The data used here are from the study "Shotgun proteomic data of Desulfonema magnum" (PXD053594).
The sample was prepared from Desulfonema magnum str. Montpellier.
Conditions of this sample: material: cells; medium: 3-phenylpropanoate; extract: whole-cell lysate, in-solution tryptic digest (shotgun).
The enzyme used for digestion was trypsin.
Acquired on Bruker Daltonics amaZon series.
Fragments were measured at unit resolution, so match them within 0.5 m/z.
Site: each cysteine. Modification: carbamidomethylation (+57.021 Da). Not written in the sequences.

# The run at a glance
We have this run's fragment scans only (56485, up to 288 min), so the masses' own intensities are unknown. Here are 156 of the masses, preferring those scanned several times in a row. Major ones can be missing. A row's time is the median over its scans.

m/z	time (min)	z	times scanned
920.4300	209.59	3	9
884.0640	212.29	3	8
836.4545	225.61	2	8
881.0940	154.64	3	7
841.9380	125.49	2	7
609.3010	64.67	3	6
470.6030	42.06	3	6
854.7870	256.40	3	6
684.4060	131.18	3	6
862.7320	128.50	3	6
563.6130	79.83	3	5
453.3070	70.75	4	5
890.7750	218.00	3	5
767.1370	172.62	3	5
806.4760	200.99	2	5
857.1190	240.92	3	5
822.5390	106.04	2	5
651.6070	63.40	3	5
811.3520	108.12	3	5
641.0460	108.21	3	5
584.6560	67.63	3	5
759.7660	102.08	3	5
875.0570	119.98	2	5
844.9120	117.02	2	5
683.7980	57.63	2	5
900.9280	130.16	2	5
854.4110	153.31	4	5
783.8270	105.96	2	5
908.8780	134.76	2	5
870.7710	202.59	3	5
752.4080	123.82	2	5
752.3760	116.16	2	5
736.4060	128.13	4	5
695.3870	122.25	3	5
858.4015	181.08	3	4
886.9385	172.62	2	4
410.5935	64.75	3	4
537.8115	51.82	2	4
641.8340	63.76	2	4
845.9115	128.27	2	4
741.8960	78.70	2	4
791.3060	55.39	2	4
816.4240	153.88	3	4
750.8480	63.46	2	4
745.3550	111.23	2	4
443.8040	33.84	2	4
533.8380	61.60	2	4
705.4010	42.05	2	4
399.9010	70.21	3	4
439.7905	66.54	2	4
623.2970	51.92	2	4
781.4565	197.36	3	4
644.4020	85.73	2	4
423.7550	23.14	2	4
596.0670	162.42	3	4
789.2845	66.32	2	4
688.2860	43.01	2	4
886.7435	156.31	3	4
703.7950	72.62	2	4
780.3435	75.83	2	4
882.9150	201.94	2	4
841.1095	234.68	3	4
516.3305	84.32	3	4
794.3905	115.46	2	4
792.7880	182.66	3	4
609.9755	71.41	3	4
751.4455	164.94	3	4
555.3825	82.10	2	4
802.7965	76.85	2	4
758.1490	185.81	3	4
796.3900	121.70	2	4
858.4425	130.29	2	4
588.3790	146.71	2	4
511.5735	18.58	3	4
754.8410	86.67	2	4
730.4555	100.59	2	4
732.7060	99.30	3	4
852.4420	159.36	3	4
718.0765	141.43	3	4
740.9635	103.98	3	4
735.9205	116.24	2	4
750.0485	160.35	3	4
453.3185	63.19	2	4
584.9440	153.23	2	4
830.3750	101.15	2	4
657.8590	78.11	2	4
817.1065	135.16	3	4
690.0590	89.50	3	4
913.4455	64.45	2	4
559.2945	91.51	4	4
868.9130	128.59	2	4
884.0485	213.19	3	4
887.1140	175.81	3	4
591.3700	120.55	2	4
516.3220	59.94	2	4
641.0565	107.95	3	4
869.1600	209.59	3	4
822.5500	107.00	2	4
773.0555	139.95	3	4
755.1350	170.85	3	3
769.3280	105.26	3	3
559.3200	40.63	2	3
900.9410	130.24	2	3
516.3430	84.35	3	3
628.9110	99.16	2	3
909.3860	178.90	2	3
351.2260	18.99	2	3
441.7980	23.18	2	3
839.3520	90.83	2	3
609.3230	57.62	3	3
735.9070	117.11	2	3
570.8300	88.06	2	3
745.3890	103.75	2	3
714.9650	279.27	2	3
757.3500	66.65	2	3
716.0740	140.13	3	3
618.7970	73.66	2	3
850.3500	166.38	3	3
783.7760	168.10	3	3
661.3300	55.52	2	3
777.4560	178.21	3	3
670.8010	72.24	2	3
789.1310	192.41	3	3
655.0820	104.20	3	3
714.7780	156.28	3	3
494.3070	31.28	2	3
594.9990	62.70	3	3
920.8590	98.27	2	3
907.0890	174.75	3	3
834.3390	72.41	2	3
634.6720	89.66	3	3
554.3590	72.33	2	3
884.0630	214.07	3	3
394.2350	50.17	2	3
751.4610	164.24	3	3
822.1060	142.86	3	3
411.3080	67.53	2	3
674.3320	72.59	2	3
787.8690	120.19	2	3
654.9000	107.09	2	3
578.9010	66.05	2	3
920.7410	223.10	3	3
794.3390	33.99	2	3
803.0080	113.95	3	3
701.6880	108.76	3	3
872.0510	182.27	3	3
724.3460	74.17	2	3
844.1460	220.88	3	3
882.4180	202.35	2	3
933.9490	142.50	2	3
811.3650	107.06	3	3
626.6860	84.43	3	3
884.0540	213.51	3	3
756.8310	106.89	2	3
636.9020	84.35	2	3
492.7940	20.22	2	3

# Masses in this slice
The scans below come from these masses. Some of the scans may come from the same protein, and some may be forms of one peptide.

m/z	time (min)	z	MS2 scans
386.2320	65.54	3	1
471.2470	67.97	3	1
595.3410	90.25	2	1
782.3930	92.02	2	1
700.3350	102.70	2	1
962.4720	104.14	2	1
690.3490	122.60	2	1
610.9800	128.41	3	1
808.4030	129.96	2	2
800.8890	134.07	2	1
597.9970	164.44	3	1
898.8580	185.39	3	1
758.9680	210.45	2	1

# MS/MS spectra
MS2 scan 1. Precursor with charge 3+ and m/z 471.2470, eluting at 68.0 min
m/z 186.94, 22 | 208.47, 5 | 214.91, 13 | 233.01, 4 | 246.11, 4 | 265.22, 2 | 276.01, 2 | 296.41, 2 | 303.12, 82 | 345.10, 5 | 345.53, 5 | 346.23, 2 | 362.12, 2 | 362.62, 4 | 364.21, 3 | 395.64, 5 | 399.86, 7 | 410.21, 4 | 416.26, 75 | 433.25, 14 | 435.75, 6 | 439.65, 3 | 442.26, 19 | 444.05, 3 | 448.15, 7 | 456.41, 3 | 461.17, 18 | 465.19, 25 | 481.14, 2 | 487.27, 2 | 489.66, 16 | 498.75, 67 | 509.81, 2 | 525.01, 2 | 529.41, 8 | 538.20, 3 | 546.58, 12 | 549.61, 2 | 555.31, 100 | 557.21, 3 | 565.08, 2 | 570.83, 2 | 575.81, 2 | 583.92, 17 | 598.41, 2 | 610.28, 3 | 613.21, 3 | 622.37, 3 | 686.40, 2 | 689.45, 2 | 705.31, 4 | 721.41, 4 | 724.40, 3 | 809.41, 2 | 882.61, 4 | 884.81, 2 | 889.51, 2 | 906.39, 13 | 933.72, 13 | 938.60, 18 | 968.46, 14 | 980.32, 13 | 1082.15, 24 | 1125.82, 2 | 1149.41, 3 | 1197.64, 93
Possible identities:
1. DVGNHVTCIIGAR, probability 99%
Source protein: Oxidoreductase domain-containing protein (dnm_073740, A0A975BTD4)
Labelled peaks: a2 186.94, b2 214.91, y2 246.11, y5++ 265.22, y3 303.12, y6++ 345.10, b7++ 362.12, y7++ 395.64, y4 416.26, b8-H2O++ or y12+++ 433.25, b8++ 442.26, precursor-H2O+++ 465.19, b9-H2O++ 489.66, b9++ 498.75, y5 529.41, b10++ 555.31, y10++ 570.83, b11++ 583.92, b6 622.37, y6 689.45, b7-H2O 705.31, y8 889.51, y11 1197.64

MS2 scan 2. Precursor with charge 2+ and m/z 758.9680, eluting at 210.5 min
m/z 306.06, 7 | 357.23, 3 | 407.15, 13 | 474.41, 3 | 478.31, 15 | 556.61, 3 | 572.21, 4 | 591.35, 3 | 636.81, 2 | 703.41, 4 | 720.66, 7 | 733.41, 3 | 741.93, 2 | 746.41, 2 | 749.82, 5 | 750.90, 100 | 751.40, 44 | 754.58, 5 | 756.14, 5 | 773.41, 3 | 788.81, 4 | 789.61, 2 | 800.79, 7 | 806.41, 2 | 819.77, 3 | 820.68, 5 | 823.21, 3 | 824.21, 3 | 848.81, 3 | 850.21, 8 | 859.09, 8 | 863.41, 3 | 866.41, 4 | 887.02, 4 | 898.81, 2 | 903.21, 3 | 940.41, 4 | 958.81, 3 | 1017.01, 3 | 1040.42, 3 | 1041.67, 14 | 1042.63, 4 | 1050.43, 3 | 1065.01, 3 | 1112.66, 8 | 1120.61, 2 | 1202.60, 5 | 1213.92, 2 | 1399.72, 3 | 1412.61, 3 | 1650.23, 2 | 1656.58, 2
Possible identities: unknown

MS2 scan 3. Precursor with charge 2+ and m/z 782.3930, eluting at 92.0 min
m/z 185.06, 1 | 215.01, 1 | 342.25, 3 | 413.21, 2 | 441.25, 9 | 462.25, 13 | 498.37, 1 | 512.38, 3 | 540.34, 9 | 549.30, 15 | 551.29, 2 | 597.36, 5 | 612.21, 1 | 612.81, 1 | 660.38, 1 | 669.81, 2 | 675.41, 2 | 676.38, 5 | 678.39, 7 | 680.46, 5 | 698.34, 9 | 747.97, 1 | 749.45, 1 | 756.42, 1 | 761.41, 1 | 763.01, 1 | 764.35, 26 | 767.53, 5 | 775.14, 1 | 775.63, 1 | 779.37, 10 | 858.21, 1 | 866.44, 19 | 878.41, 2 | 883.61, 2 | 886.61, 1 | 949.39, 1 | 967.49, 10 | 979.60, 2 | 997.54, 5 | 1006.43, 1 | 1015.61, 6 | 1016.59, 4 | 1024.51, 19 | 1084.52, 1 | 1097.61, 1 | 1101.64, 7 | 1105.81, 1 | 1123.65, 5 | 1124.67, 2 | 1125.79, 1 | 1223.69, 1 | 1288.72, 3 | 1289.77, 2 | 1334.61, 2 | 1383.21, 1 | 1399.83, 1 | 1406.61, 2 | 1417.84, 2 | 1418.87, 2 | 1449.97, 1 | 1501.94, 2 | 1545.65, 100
Possible identities:
1. VIEVVGTSTESWEK, probability 99%
Source protein: Dodecin domain-containing protein (dnm_095260, A0A975BXF4)
Labelled peaks: b3 342.25, b4 441.25, y3 462.25, a5 512.38, b5 540.34, y4 549.30, b6 597.36, y12++ 676.38, y5 678.39, b7-H2O 680.46, b7 698.34, b8-H2O 767.53, y6 779.37, y7 866.44, y8 967.49, b10-H2O 997.54, b10 1015.61, b10 13C 1016.59, y9 1024.51, y10 1123.65, y10 13C 1124.67, b12 1288.72, b12 13C 1289.77, y12-NH3 1334.61

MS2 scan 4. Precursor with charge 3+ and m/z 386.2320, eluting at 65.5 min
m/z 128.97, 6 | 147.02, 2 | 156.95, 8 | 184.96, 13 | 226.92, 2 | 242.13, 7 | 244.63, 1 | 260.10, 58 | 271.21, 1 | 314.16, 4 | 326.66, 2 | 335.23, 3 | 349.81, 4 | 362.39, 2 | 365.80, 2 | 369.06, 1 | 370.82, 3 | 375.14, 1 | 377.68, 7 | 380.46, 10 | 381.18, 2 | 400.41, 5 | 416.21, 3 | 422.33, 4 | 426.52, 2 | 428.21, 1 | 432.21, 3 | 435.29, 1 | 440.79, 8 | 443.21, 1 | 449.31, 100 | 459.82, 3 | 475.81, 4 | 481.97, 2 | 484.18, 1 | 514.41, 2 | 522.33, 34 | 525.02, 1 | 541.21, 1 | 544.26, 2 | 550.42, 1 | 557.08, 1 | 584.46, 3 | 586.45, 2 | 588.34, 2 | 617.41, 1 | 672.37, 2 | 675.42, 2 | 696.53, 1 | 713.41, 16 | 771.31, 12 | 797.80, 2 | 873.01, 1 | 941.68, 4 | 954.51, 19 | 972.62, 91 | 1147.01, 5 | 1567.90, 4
Possible identities:
1. IAEINKLDLK, probability 98%
Source protein: Dodecin domain-containing protein (dnm_095260, A0A975BXF4)
Labelled peaks: y1-H2O 128.97, a2 156.95, b2 184.96, y2-H2O 242.13, y2 260.10, b3 314.16, b6++ 335.23, precursor-H2O+++ 380.46, y7++ 422.33, b8++ 449.31, y9++ 522.33, b5 541.21, y6-NH3 713.41, y8-H2O 954.51, y8 972.62

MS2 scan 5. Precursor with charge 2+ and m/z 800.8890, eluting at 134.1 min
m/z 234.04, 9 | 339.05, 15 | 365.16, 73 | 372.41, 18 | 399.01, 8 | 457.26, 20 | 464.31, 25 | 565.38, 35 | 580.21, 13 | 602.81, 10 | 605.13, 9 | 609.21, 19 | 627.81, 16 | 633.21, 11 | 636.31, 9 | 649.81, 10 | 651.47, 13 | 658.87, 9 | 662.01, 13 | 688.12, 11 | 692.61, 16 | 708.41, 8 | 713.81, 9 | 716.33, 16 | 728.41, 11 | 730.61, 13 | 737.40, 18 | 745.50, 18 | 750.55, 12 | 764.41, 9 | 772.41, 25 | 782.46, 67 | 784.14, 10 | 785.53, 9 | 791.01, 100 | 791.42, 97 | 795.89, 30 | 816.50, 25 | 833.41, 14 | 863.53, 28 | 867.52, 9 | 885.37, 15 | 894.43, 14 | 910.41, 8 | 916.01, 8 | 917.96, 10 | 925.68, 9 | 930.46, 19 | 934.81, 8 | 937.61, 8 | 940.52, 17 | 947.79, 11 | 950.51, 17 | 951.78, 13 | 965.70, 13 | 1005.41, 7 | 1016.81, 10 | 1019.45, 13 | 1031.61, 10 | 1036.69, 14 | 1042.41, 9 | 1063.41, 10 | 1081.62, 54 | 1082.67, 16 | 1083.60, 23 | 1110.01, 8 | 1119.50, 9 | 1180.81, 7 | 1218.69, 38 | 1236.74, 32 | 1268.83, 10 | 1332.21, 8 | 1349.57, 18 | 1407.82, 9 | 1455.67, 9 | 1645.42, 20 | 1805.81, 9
Possible identities:
1. LGYSVMSNLATVMSK, probability 99%
Source protein: Cyclic nucleotide-binding domain-containing protein (dnm_041990, A0A975BM04)
Labelled peaks: y3 365.16, y4 464.31, y5 565.38, y6 636.31, b6 651.47, precursor-H2O++ 791.42, y8 863.53, y9 950.51, b10-NH3 1019.45, b10 1036.69, y10 1081.62, y10 13C 1082.67, y11 1180.81, b12-H2O 1218.69, b12 1236.74

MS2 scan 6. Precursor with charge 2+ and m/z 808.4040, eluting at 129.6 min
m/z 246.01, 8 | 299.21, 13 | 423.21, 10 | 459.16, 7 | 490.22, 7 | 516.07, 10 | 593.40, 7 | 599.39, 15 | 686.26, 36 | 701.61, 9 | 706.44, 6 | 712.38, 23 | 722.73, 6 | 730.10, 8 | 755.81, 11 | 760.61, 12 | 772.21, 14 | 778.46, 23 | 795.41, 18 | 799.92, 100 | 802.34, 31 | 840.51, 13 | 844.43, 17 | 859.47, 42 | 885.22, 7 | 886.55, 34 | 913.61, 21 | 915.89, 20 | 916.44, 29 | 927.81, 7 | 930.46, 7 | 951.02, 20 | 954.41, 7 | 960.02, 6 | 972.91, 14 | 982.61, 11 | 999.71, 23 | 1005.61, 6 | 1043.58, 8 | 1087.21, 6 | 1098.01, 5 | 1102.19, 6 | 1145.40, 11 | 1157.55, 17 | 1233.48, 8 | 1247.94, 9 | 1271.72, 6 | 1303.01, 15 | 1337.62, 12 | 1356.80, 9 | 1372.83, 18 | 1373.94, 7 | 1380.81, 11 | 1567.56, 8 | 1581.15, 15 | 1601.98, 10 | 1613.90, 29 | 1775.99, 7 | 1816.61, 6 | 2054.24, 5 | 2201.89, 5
Possible identities:
1. DGPVFTLAELNNTPK, probability 99%
Source protein: Dihydroorotate dehydrogenase B (NAD(+)), electron transfer subunit (pyrK1, A0A975GSU8)
Labelled peaks: y4 459.16, b5 516.07, b6-H2O 599.39, y6 686.26, b7-H2O 712.38, y13++ 722.73, y8 886.55, b9 930.46, y9-NH3 982.61, y9 999.71, b10 1043.58, b11 1157.55, y11 1247.94, b12 1271.72, b13 1372.83, b13 13C 1373.94

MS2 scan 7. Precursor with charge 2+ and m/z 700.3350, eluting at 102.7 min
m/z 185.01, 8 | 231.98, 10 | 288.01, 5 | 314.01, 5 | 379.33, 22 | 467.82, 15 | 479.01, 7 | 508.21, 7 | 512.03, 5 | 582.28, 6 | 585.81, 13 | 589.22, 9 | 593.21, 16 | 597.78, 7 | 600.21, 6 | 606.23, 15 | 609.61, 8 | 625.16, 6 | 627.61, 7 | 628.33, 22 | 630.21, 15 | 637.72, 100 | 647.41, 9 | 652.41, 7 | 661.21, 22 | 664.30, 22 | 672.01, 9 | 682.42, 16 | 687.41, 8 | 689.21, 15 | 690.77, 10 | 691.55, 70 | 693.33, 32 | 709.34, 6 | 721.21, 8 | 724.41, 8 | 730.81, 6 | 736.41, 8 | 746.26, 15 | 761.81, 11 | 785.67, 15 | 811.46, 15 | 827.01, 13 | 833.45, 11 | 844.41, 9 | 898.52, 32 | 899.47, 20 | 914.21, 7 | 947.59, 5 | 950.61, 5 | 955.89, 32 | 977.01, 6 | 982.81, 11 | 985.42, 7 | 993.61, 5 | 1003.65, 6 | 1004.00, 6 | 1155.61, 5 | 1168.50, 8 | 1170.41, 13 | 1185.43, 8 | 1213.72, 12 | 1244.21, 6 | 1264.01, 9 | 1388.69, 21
Possible identities:
1. TLSSISETMAFGR, probability 98%
Source protein: Cyclic nucleotide-binding domain-containing protein (dnm_041990, A0A975BM04)
Labelled peaks: y2 231.98, y3 379.33, b6 589.22, y6 682.42, precursor-H2O++ 691.55, y7 811.46, y8 898.52, y8 13C 899.47, b9 950.61, b10-H2O 1003.65, y11 1185.43

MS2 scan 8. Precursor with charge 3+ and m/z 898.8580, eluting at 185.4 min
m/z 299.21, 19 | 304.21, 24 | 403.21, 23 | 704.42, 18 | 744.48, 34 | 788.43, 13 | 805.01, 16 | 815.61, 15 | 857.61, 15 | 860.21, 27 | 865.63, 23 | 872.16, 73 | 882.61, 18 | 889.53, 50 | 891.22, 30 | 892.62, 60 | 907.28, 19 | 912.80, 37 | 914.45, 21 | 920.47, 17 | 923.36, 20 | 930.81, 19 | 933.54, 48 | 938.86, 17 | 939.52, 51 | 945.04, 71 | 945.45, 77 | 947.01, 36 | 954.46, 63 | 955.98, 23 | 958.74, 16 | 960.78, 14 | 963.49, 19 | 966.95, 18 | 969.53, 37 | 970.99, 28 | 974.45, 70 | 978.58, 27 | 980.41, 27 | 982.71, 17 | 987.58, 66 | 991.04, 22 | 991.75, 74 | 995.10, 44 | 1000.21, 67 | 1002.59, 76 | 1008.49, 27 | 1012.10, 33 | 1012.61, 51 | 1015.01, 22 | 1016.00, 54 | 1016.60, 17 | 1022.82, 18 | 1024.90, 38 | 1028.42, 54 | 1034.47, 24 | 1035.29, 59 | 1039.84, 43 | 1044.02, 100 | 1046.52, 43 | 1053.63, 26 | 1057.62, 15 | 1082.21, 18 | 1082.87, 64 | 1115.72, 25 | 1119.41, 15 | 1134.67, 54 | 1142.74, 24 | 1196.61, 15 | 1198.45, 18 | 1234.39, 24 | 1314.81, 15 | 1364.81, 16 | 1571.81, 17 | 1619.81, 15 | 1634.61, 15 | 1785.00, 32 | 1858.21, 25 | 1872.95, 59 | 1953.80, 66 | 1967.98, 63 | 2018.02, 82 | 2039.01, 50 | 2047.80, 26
Possible identities: no confident match

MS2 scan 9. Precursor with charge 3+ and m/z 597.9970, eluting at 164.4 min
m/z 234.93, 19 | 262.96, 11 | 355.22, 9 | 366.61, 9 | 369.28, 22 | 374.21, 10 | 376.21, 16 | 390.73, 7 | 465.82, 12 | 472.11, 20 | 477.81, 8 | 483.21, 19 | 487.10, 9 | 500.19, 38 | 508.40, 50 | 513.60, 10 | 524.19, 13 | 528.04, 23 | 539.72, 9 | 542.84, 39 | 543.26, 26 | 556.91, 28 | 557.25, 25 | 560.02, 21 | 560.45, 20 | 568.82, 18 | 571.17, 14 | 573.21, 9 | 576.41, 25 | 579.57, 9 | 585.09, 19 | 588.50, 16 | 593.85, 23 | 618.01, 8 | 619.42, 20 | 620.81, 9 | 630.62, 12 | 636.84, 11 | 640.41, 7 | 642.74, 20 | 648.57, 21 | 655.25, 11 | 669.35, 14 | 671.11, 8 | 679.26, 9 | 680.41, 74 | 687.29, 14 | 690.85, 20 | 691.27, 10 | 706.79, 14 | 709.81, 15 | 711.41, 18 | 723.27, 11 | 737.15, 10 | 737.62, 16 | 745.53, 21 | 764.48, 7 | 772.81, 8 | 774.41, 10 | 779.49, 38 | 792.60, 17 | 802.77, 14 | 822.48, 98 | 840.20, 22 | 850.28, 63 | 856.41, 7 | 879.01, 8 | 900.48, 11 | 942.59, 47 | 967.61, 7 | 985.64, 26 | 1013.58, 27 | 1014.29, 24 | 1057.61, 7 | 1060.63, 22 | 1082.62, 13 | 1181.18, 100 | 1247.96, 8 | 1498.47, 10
Possible identities:
1. LPFEHLIYVGDFLTK, probability 99%
Source protein: Tetrapyrrole methylase (dnm_086570, A0A975BWU9)
Labelled peaks: b6++ 369.28, y8++ 472.11, y4 508.40, b9++ 556.91, y10++ 585.09, b11++ 642.74, y6 680.41, b13++ 772.81, y7 779.49, y14++ 840.20, y8 942.59, b8 1013.58

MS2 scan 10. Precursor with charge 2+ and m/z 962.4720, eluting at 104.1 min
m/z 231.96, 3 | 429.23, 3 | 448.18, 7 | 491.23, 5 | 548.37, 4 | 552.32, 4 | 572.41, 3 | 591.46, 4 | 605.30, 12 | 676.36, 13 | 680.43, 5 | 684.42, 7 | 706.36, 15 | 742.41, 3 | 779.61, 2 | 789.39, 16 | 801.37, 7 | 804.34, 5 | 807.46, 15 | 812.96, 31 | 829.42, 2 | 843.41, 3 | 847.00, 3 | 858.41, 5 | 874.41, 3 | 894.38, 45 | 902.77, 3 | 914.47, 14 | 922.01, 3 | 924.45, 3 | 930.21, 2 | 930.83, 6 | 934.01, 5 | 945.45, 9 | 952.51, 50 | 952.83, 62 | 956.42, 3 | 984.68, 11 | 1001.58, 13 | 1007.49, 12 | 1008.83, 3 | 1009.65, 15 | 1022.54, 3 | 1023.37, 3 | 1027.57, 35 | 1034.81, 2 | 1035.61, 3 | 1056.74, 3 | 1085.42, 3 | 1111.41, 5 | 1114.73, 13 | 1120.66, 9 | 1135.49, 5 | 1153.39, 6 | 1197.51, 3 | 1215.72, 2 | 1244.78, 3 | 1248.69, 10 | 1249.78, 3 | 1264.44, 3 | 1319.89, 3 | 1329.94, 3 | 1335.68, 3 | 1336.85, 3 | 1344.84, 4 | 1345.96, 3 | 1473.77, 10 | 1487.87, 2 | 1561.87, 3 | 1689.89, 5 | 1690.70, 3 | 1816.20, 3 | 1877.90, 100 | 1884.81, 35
Possible identities:
1. WLHDQGADVIIAGGMGQR, probability 99%
Source protein: Dinitrogenase iron-molybdenum cofactor domain-containing protein (dnm_096500, A0A975BXI4)
Labelled peaks: y4 491.23, y5 548.37, b4 552.32, y6 605.30, y7 676.36, b5 680.43, y8 789.39, y16++ 812.96, y10-NH3 984.68, y10 1001.58, b9 1022.54, b10 1135.49, y13 1244.78, b11 1248.69, b11 13C 1249.78, y15 1487.87

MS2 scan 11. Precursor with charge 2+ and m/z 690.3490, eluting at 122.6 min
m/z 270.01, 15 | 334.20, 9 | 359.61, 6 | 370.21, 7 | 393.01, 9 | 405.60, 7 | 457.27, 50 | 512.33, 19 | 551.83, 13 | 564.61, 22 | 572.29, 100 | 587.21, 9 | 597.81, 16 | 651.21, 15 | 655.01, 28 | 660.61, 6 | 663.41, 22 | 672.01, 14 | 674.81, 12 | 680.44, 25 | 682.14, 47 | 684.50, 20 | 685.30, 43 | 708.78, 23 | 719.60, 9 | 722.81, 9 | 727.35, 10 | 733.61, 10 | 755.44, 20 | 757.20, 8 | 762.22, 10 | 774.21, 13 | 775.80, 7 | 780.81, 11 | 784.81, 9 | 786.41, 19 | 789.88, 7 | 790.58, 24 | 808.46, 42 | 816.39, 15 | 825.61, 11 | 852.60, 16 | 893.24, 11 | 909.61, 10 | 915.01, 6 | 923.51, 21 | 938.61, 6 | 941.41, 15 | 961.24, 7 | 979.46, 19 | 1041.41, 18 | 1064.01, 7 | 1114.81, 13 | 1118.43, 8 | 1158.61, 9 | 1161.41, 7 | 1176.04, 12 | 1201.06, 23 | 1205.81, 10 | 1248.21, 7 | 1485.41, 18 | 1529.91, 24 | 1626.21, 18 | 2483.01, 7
Possible identities:
1. SSIIYMLDPANR, probability 98%
Source protein: Dihydroorotate dehydrogenase B (NAD(+)), electron transfer subunit (pyrK1, A0A975GSU8)
Labelled peaks: b3-H2O 270.01, y6-H2O++ 334.20, y4 457.27, y5 572.29, y6 685.30, b7 808.46, y7 816.39, b8 923.51, y8 979.46

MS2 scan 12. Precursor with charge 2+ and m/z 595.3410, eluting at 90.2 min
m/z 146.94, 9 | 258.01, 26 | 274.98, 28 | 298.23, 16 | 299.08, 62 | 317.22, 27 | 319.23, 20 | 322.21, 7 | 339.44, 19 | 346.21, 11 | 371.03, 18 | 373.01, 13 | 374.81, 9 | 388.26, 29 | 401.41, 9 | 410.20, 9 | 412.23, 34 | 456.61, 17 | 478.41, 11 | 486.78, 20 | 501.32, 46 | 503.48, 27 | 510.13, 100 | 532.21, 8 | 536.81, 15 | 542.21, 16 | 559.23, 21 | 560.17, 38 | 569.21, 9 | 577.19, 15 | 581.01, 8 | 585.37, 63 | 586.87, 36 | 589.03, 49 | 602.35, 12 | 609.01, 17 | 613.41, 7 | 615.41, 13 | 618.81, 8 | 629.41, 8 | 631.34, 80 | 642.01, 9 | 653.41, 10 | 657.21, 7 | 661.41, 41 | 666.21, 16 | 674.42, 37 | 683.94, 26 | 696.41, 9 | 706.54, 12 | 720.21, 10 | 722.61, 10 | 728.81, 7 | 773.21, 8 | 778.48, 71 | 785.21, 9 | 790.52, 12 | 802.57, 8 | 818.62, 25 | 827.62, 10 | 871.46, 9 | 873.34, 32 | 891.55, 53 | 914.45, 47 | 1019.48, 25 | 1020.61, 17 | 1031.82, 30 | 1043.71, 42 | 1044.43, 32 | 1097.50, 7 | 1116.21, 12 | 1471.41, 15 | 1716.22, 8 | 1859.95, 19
Possible identities:
1. AVQLFDQAGIK, probability 99%
Source protein: Dinitrogenase iron-molybdenum cofactor domain-containing protein (dnm_096500, A0A975BXI4)
Labelled peaks: y1 146.94, b3 299.08, y3 317.22, y4 388.26, b4 412.23, y9++ 510.13, b5-NH3 542.21, b5 559.23, y10++ 560.17, y6-H2O 613.41, y6 631.34, b6-NH3 657.21, b6 674.42, y7 778.48, b7 802.57, b8 873.34, y8 891.55, y9 1019.48, y9 13C 1020.61, b10 1043.71

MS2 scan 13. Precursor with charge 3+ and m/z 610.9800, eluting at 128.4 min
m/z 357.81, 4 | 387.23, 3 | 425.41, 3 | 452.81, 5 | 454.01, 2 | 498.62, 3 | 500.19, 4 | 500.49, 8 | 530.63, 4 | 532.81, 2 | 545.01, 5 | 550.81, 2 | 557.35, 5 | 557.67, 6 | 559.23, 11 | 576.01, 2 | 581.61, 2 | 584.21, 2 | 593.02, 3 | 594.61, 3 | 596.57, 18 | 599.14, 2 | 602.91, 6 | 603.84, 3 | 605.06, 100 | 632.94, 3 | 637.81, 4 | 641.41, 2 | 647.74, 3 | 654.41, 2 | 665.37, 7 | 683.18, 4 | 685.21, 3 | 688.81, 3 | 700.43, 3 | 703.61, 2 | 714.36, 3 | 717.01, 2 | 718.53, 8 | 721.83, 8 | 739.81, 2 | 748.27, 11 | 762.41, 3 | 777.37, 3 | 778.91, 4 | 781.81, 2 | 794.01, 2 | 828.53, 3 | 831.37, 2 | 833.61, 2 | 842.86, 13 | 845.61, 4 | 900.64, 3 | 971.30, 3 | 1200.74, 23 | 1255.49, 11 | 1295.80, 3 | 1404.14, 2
Possible identities:
1. DKEEIVQGTLDTILEK, probability 90%
Source protein: Tetrapyrrole methylase (dnm_086570, A0A975BWU9)
Labelled peaks: b10++ 557.35, y10++ 559.23, precursor-H2O+++ 605.06, y6-H2O 700.43, b6 714.36, y6 718.53, b13++ or y13-NH3++ 721.83, b15++ 842.86, a11 1200.74

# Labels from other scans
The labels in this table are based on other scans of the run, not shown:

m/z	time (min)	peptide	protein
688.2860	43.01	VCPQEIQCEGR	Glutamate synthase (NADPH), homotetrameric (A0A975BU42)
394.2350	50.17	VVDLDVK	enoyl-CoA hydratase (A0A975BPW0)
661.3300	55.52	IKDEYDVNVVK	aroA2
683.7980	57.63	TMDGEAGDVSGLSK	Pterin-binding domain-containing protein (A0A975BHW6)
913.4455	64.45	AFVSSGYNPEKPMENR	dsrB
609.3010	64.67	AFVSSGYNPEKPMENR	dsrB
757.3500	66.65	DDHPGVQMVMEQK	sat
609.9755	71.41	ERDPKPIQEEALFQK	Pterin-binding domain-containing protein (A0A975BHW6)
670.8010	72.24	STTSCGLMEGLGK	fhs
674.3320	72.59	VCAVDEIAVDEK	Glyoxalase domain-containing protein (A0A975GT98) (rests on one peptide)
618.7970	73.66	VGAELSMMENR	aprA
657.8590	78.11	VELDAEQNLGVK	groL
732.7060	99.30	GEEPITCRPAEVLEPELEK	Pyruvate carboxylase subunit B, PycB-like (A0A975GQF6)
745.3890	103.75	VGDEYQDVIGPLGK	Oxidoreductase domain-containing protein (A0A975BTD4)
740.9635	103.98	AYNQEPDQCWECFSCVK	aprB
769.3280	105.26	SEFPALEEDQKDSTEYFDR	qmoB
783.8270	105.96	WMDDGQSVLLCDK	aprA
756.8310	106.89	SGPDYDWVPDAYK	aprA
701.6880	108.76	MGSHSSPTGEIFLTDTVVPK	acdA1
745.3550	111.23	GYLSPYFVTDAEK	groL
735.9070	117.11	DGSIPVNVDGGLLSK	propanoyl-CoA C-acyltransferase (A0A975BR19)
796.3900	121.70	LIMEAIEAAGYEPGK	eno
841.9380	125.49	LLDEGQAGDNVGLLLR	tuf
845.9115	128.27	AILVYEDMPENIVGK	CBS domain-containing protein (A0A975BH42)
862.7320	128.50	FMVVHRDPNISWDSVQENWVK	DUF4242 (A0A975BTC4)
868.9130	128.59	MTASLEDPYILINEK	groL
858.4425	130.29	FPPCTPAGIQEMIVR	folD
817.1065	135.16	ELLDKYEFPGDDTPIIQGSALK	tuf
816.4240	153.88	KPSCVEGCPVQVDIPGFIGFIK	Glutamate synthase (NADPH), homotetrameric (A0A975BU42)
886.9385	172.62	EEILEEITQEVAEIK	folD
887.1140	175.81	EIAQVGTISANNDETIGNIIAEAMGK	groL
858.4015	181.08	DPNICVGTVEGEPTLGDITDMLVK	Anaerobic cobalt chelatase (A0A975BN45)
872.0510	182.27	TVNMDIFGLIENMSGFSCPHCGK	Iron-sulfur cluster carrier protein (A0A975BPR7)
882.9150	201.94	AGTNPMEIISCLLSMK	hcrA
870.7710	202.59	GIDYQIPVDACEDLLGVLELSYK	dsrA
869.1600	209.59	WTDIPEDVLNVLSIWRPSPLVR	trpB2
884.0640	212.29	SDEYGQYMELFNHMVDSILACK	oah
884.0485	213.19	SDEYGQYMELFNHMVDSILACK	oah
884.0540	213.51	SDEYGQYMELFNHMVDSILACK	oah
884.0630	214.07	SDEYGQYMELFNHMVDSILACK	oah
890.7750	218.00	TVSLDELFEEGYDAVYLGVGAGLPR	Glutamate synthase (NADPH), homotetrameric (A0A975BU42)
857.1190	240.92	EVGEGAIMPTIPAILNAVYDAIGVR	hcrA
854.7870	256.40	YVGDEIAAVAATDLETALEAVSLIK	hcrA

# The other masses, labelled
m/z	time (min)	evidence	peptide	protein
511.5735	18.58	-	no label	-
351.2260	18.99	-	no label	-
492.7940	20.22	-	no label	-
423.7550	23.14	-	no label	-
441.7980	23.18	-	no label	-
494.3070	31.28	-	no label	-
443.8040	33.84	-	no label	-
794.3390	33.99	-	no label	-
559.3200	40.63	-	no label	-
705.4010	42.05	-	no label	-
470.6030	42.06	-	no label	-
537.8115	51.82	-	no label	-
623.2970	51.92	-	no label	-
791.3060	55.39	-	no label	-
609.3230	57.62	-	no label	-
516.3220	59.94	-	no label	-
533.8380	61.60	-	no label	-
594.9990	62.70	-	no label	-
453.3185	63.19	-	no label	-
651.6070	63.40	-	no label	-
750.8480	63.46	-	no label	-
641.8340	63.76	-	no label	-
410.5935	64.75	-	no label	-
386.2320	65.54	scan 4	IAEINKLDLK	Dodecin domain-containing protein (A0A975BXF4)
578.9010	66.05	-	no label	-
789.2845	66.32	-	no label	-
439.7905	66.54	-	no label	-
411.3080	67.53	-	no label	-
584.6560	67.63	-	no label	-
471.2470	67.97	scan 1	DVGNHVTCIIGAR	Oxidoreductase domain-containing protein (A0A975BTD4)
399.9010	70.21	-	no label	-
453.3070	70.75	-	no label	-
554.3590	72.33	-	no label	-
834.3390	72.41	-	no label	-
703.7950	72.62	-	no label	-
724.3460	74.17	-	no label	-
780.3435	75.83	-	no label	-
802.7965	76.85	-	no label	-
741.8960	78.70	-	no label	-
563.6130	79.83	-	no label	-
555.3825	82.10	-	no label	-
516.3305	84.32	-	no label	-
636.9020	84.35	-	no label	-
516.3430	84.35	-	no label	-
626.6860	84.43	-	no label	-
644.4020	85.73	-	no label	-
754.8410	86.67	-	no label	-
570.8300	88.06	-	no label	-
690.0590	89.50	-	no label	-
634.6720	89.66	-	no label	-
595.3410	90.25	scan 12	AVQLFDQAGIK	Dinitrogenase iron-molybdenum cofactor domain-containing protein (A0A975BXI4)
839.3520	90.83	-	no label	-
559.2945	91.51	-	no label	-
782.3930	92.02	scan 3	VIEVVGTSTESWEK	Dodecin domain-containing protein (A0A975BXF4)
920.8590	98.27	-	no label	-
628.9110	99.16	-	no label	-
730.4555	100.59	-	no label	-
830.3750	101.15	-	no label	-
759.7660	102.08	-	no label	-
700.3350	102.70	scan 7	TLSSISETMAFGR	Cyclic nucleotide-binding domain-containing protein (A0A975BM04)
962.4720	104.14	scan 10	WLHDQGADVIIAGGMGQR	Dinitrogenase iron-molybdenum cofactor domain-containing protein (A0A975BXI4)
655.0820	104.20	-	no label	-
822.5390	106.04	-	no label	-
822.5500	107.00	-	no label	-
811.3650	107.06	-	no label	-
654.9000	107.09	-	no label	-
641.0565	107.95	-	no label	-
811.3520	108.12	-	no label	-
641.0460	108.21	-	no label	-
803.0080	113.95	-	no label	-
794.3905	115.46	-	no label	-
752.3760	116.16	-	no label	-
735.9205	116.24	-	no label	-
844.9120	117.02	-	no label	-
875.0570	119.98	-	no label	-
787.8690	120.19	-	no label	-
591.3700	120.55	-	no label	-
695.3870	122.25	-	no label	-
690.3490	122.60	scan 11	SSIIYMLDPANR	pyrK1
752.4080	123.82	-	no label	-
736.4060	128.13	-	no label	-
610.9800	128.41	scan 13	DKEEIVQGTLDTILEK	Tetrapyrrole methylase (A0A975BWU9)
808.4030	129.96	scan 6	DGPVFTLAELNNTPK	pyrK1
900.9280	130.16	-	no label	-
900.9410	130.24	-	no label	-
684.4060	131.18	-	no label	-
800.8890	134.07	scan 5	LGYSVMSNLATVMSK	Cyclic nucleotide-binding domain-containing protein (A0A975BM04)
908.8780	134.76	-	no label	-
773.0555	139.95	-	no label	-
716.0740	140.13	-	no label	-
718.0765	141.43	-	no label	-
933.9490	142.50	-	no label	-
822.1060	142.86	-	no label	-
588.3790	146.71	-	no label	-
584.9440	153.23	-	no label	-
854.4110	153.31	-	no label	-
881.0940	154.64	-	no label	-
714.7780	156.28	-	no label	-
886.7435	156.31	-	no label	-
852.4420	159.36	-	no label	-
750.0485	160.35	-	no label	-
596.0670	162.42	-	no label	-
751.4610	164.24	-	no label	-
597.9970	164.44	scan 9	LPFEHLIYVGDFLTK	Tetrapyrrole methylase (A0A975BWU9)
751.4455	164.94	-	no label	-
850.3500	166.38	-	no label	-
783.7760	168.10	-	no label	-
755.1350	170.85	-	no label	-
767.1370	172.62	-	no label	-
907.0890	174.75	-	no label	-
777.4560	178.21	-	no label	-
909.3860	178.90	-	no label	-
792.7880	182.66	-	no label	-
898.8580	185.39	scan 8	no label	-
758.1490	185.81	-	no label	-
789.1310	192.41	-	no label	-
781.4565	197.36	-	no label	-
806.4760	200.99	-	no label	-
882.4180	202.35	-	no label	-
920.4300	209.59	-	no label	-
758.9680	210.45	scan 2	no label	-
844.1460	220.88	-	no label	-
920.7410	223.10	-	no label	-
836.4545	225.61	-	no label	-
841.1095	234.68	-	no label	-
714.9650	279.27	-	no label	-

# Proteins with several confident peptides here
- Scans 3 and 4: 2 peptides of Dodecin domain-containing protein (dnm_095260, A0A975BXF4). These scans cover residues 8-21 and 39-48 of its 69 residues.
- Scans 5 and 7: 2 peptides of Cyclic nucleotide-binding domain-containing protein (dnm_041990, A0A975BM04). These scans cover residues 73-85 and 125-139 of its 160 residues.
- Scans 6 and 11: 2 peptides of Dihydroorotate dehydrogenase B (NAD(+)), electron transfer subunit (pyrK1, A0A975GSU8). These scans cover residues 129-140 and 265-279 of its 281 residues.
- Scans 9 and 13: 2 peptides of Tetrapyrrole methylase (dnm_086570, A0A975BWU9). These scans cover residues 253-268 and 274-288 of its 295 residues.
- Scans 10 and 12: 2 peptides of Dinitrogenase iron-molybdenum cofactor domain-containing protein (dnm_096500, A0A975BXI4). These scans cover residues 51-79 of its 110 residues.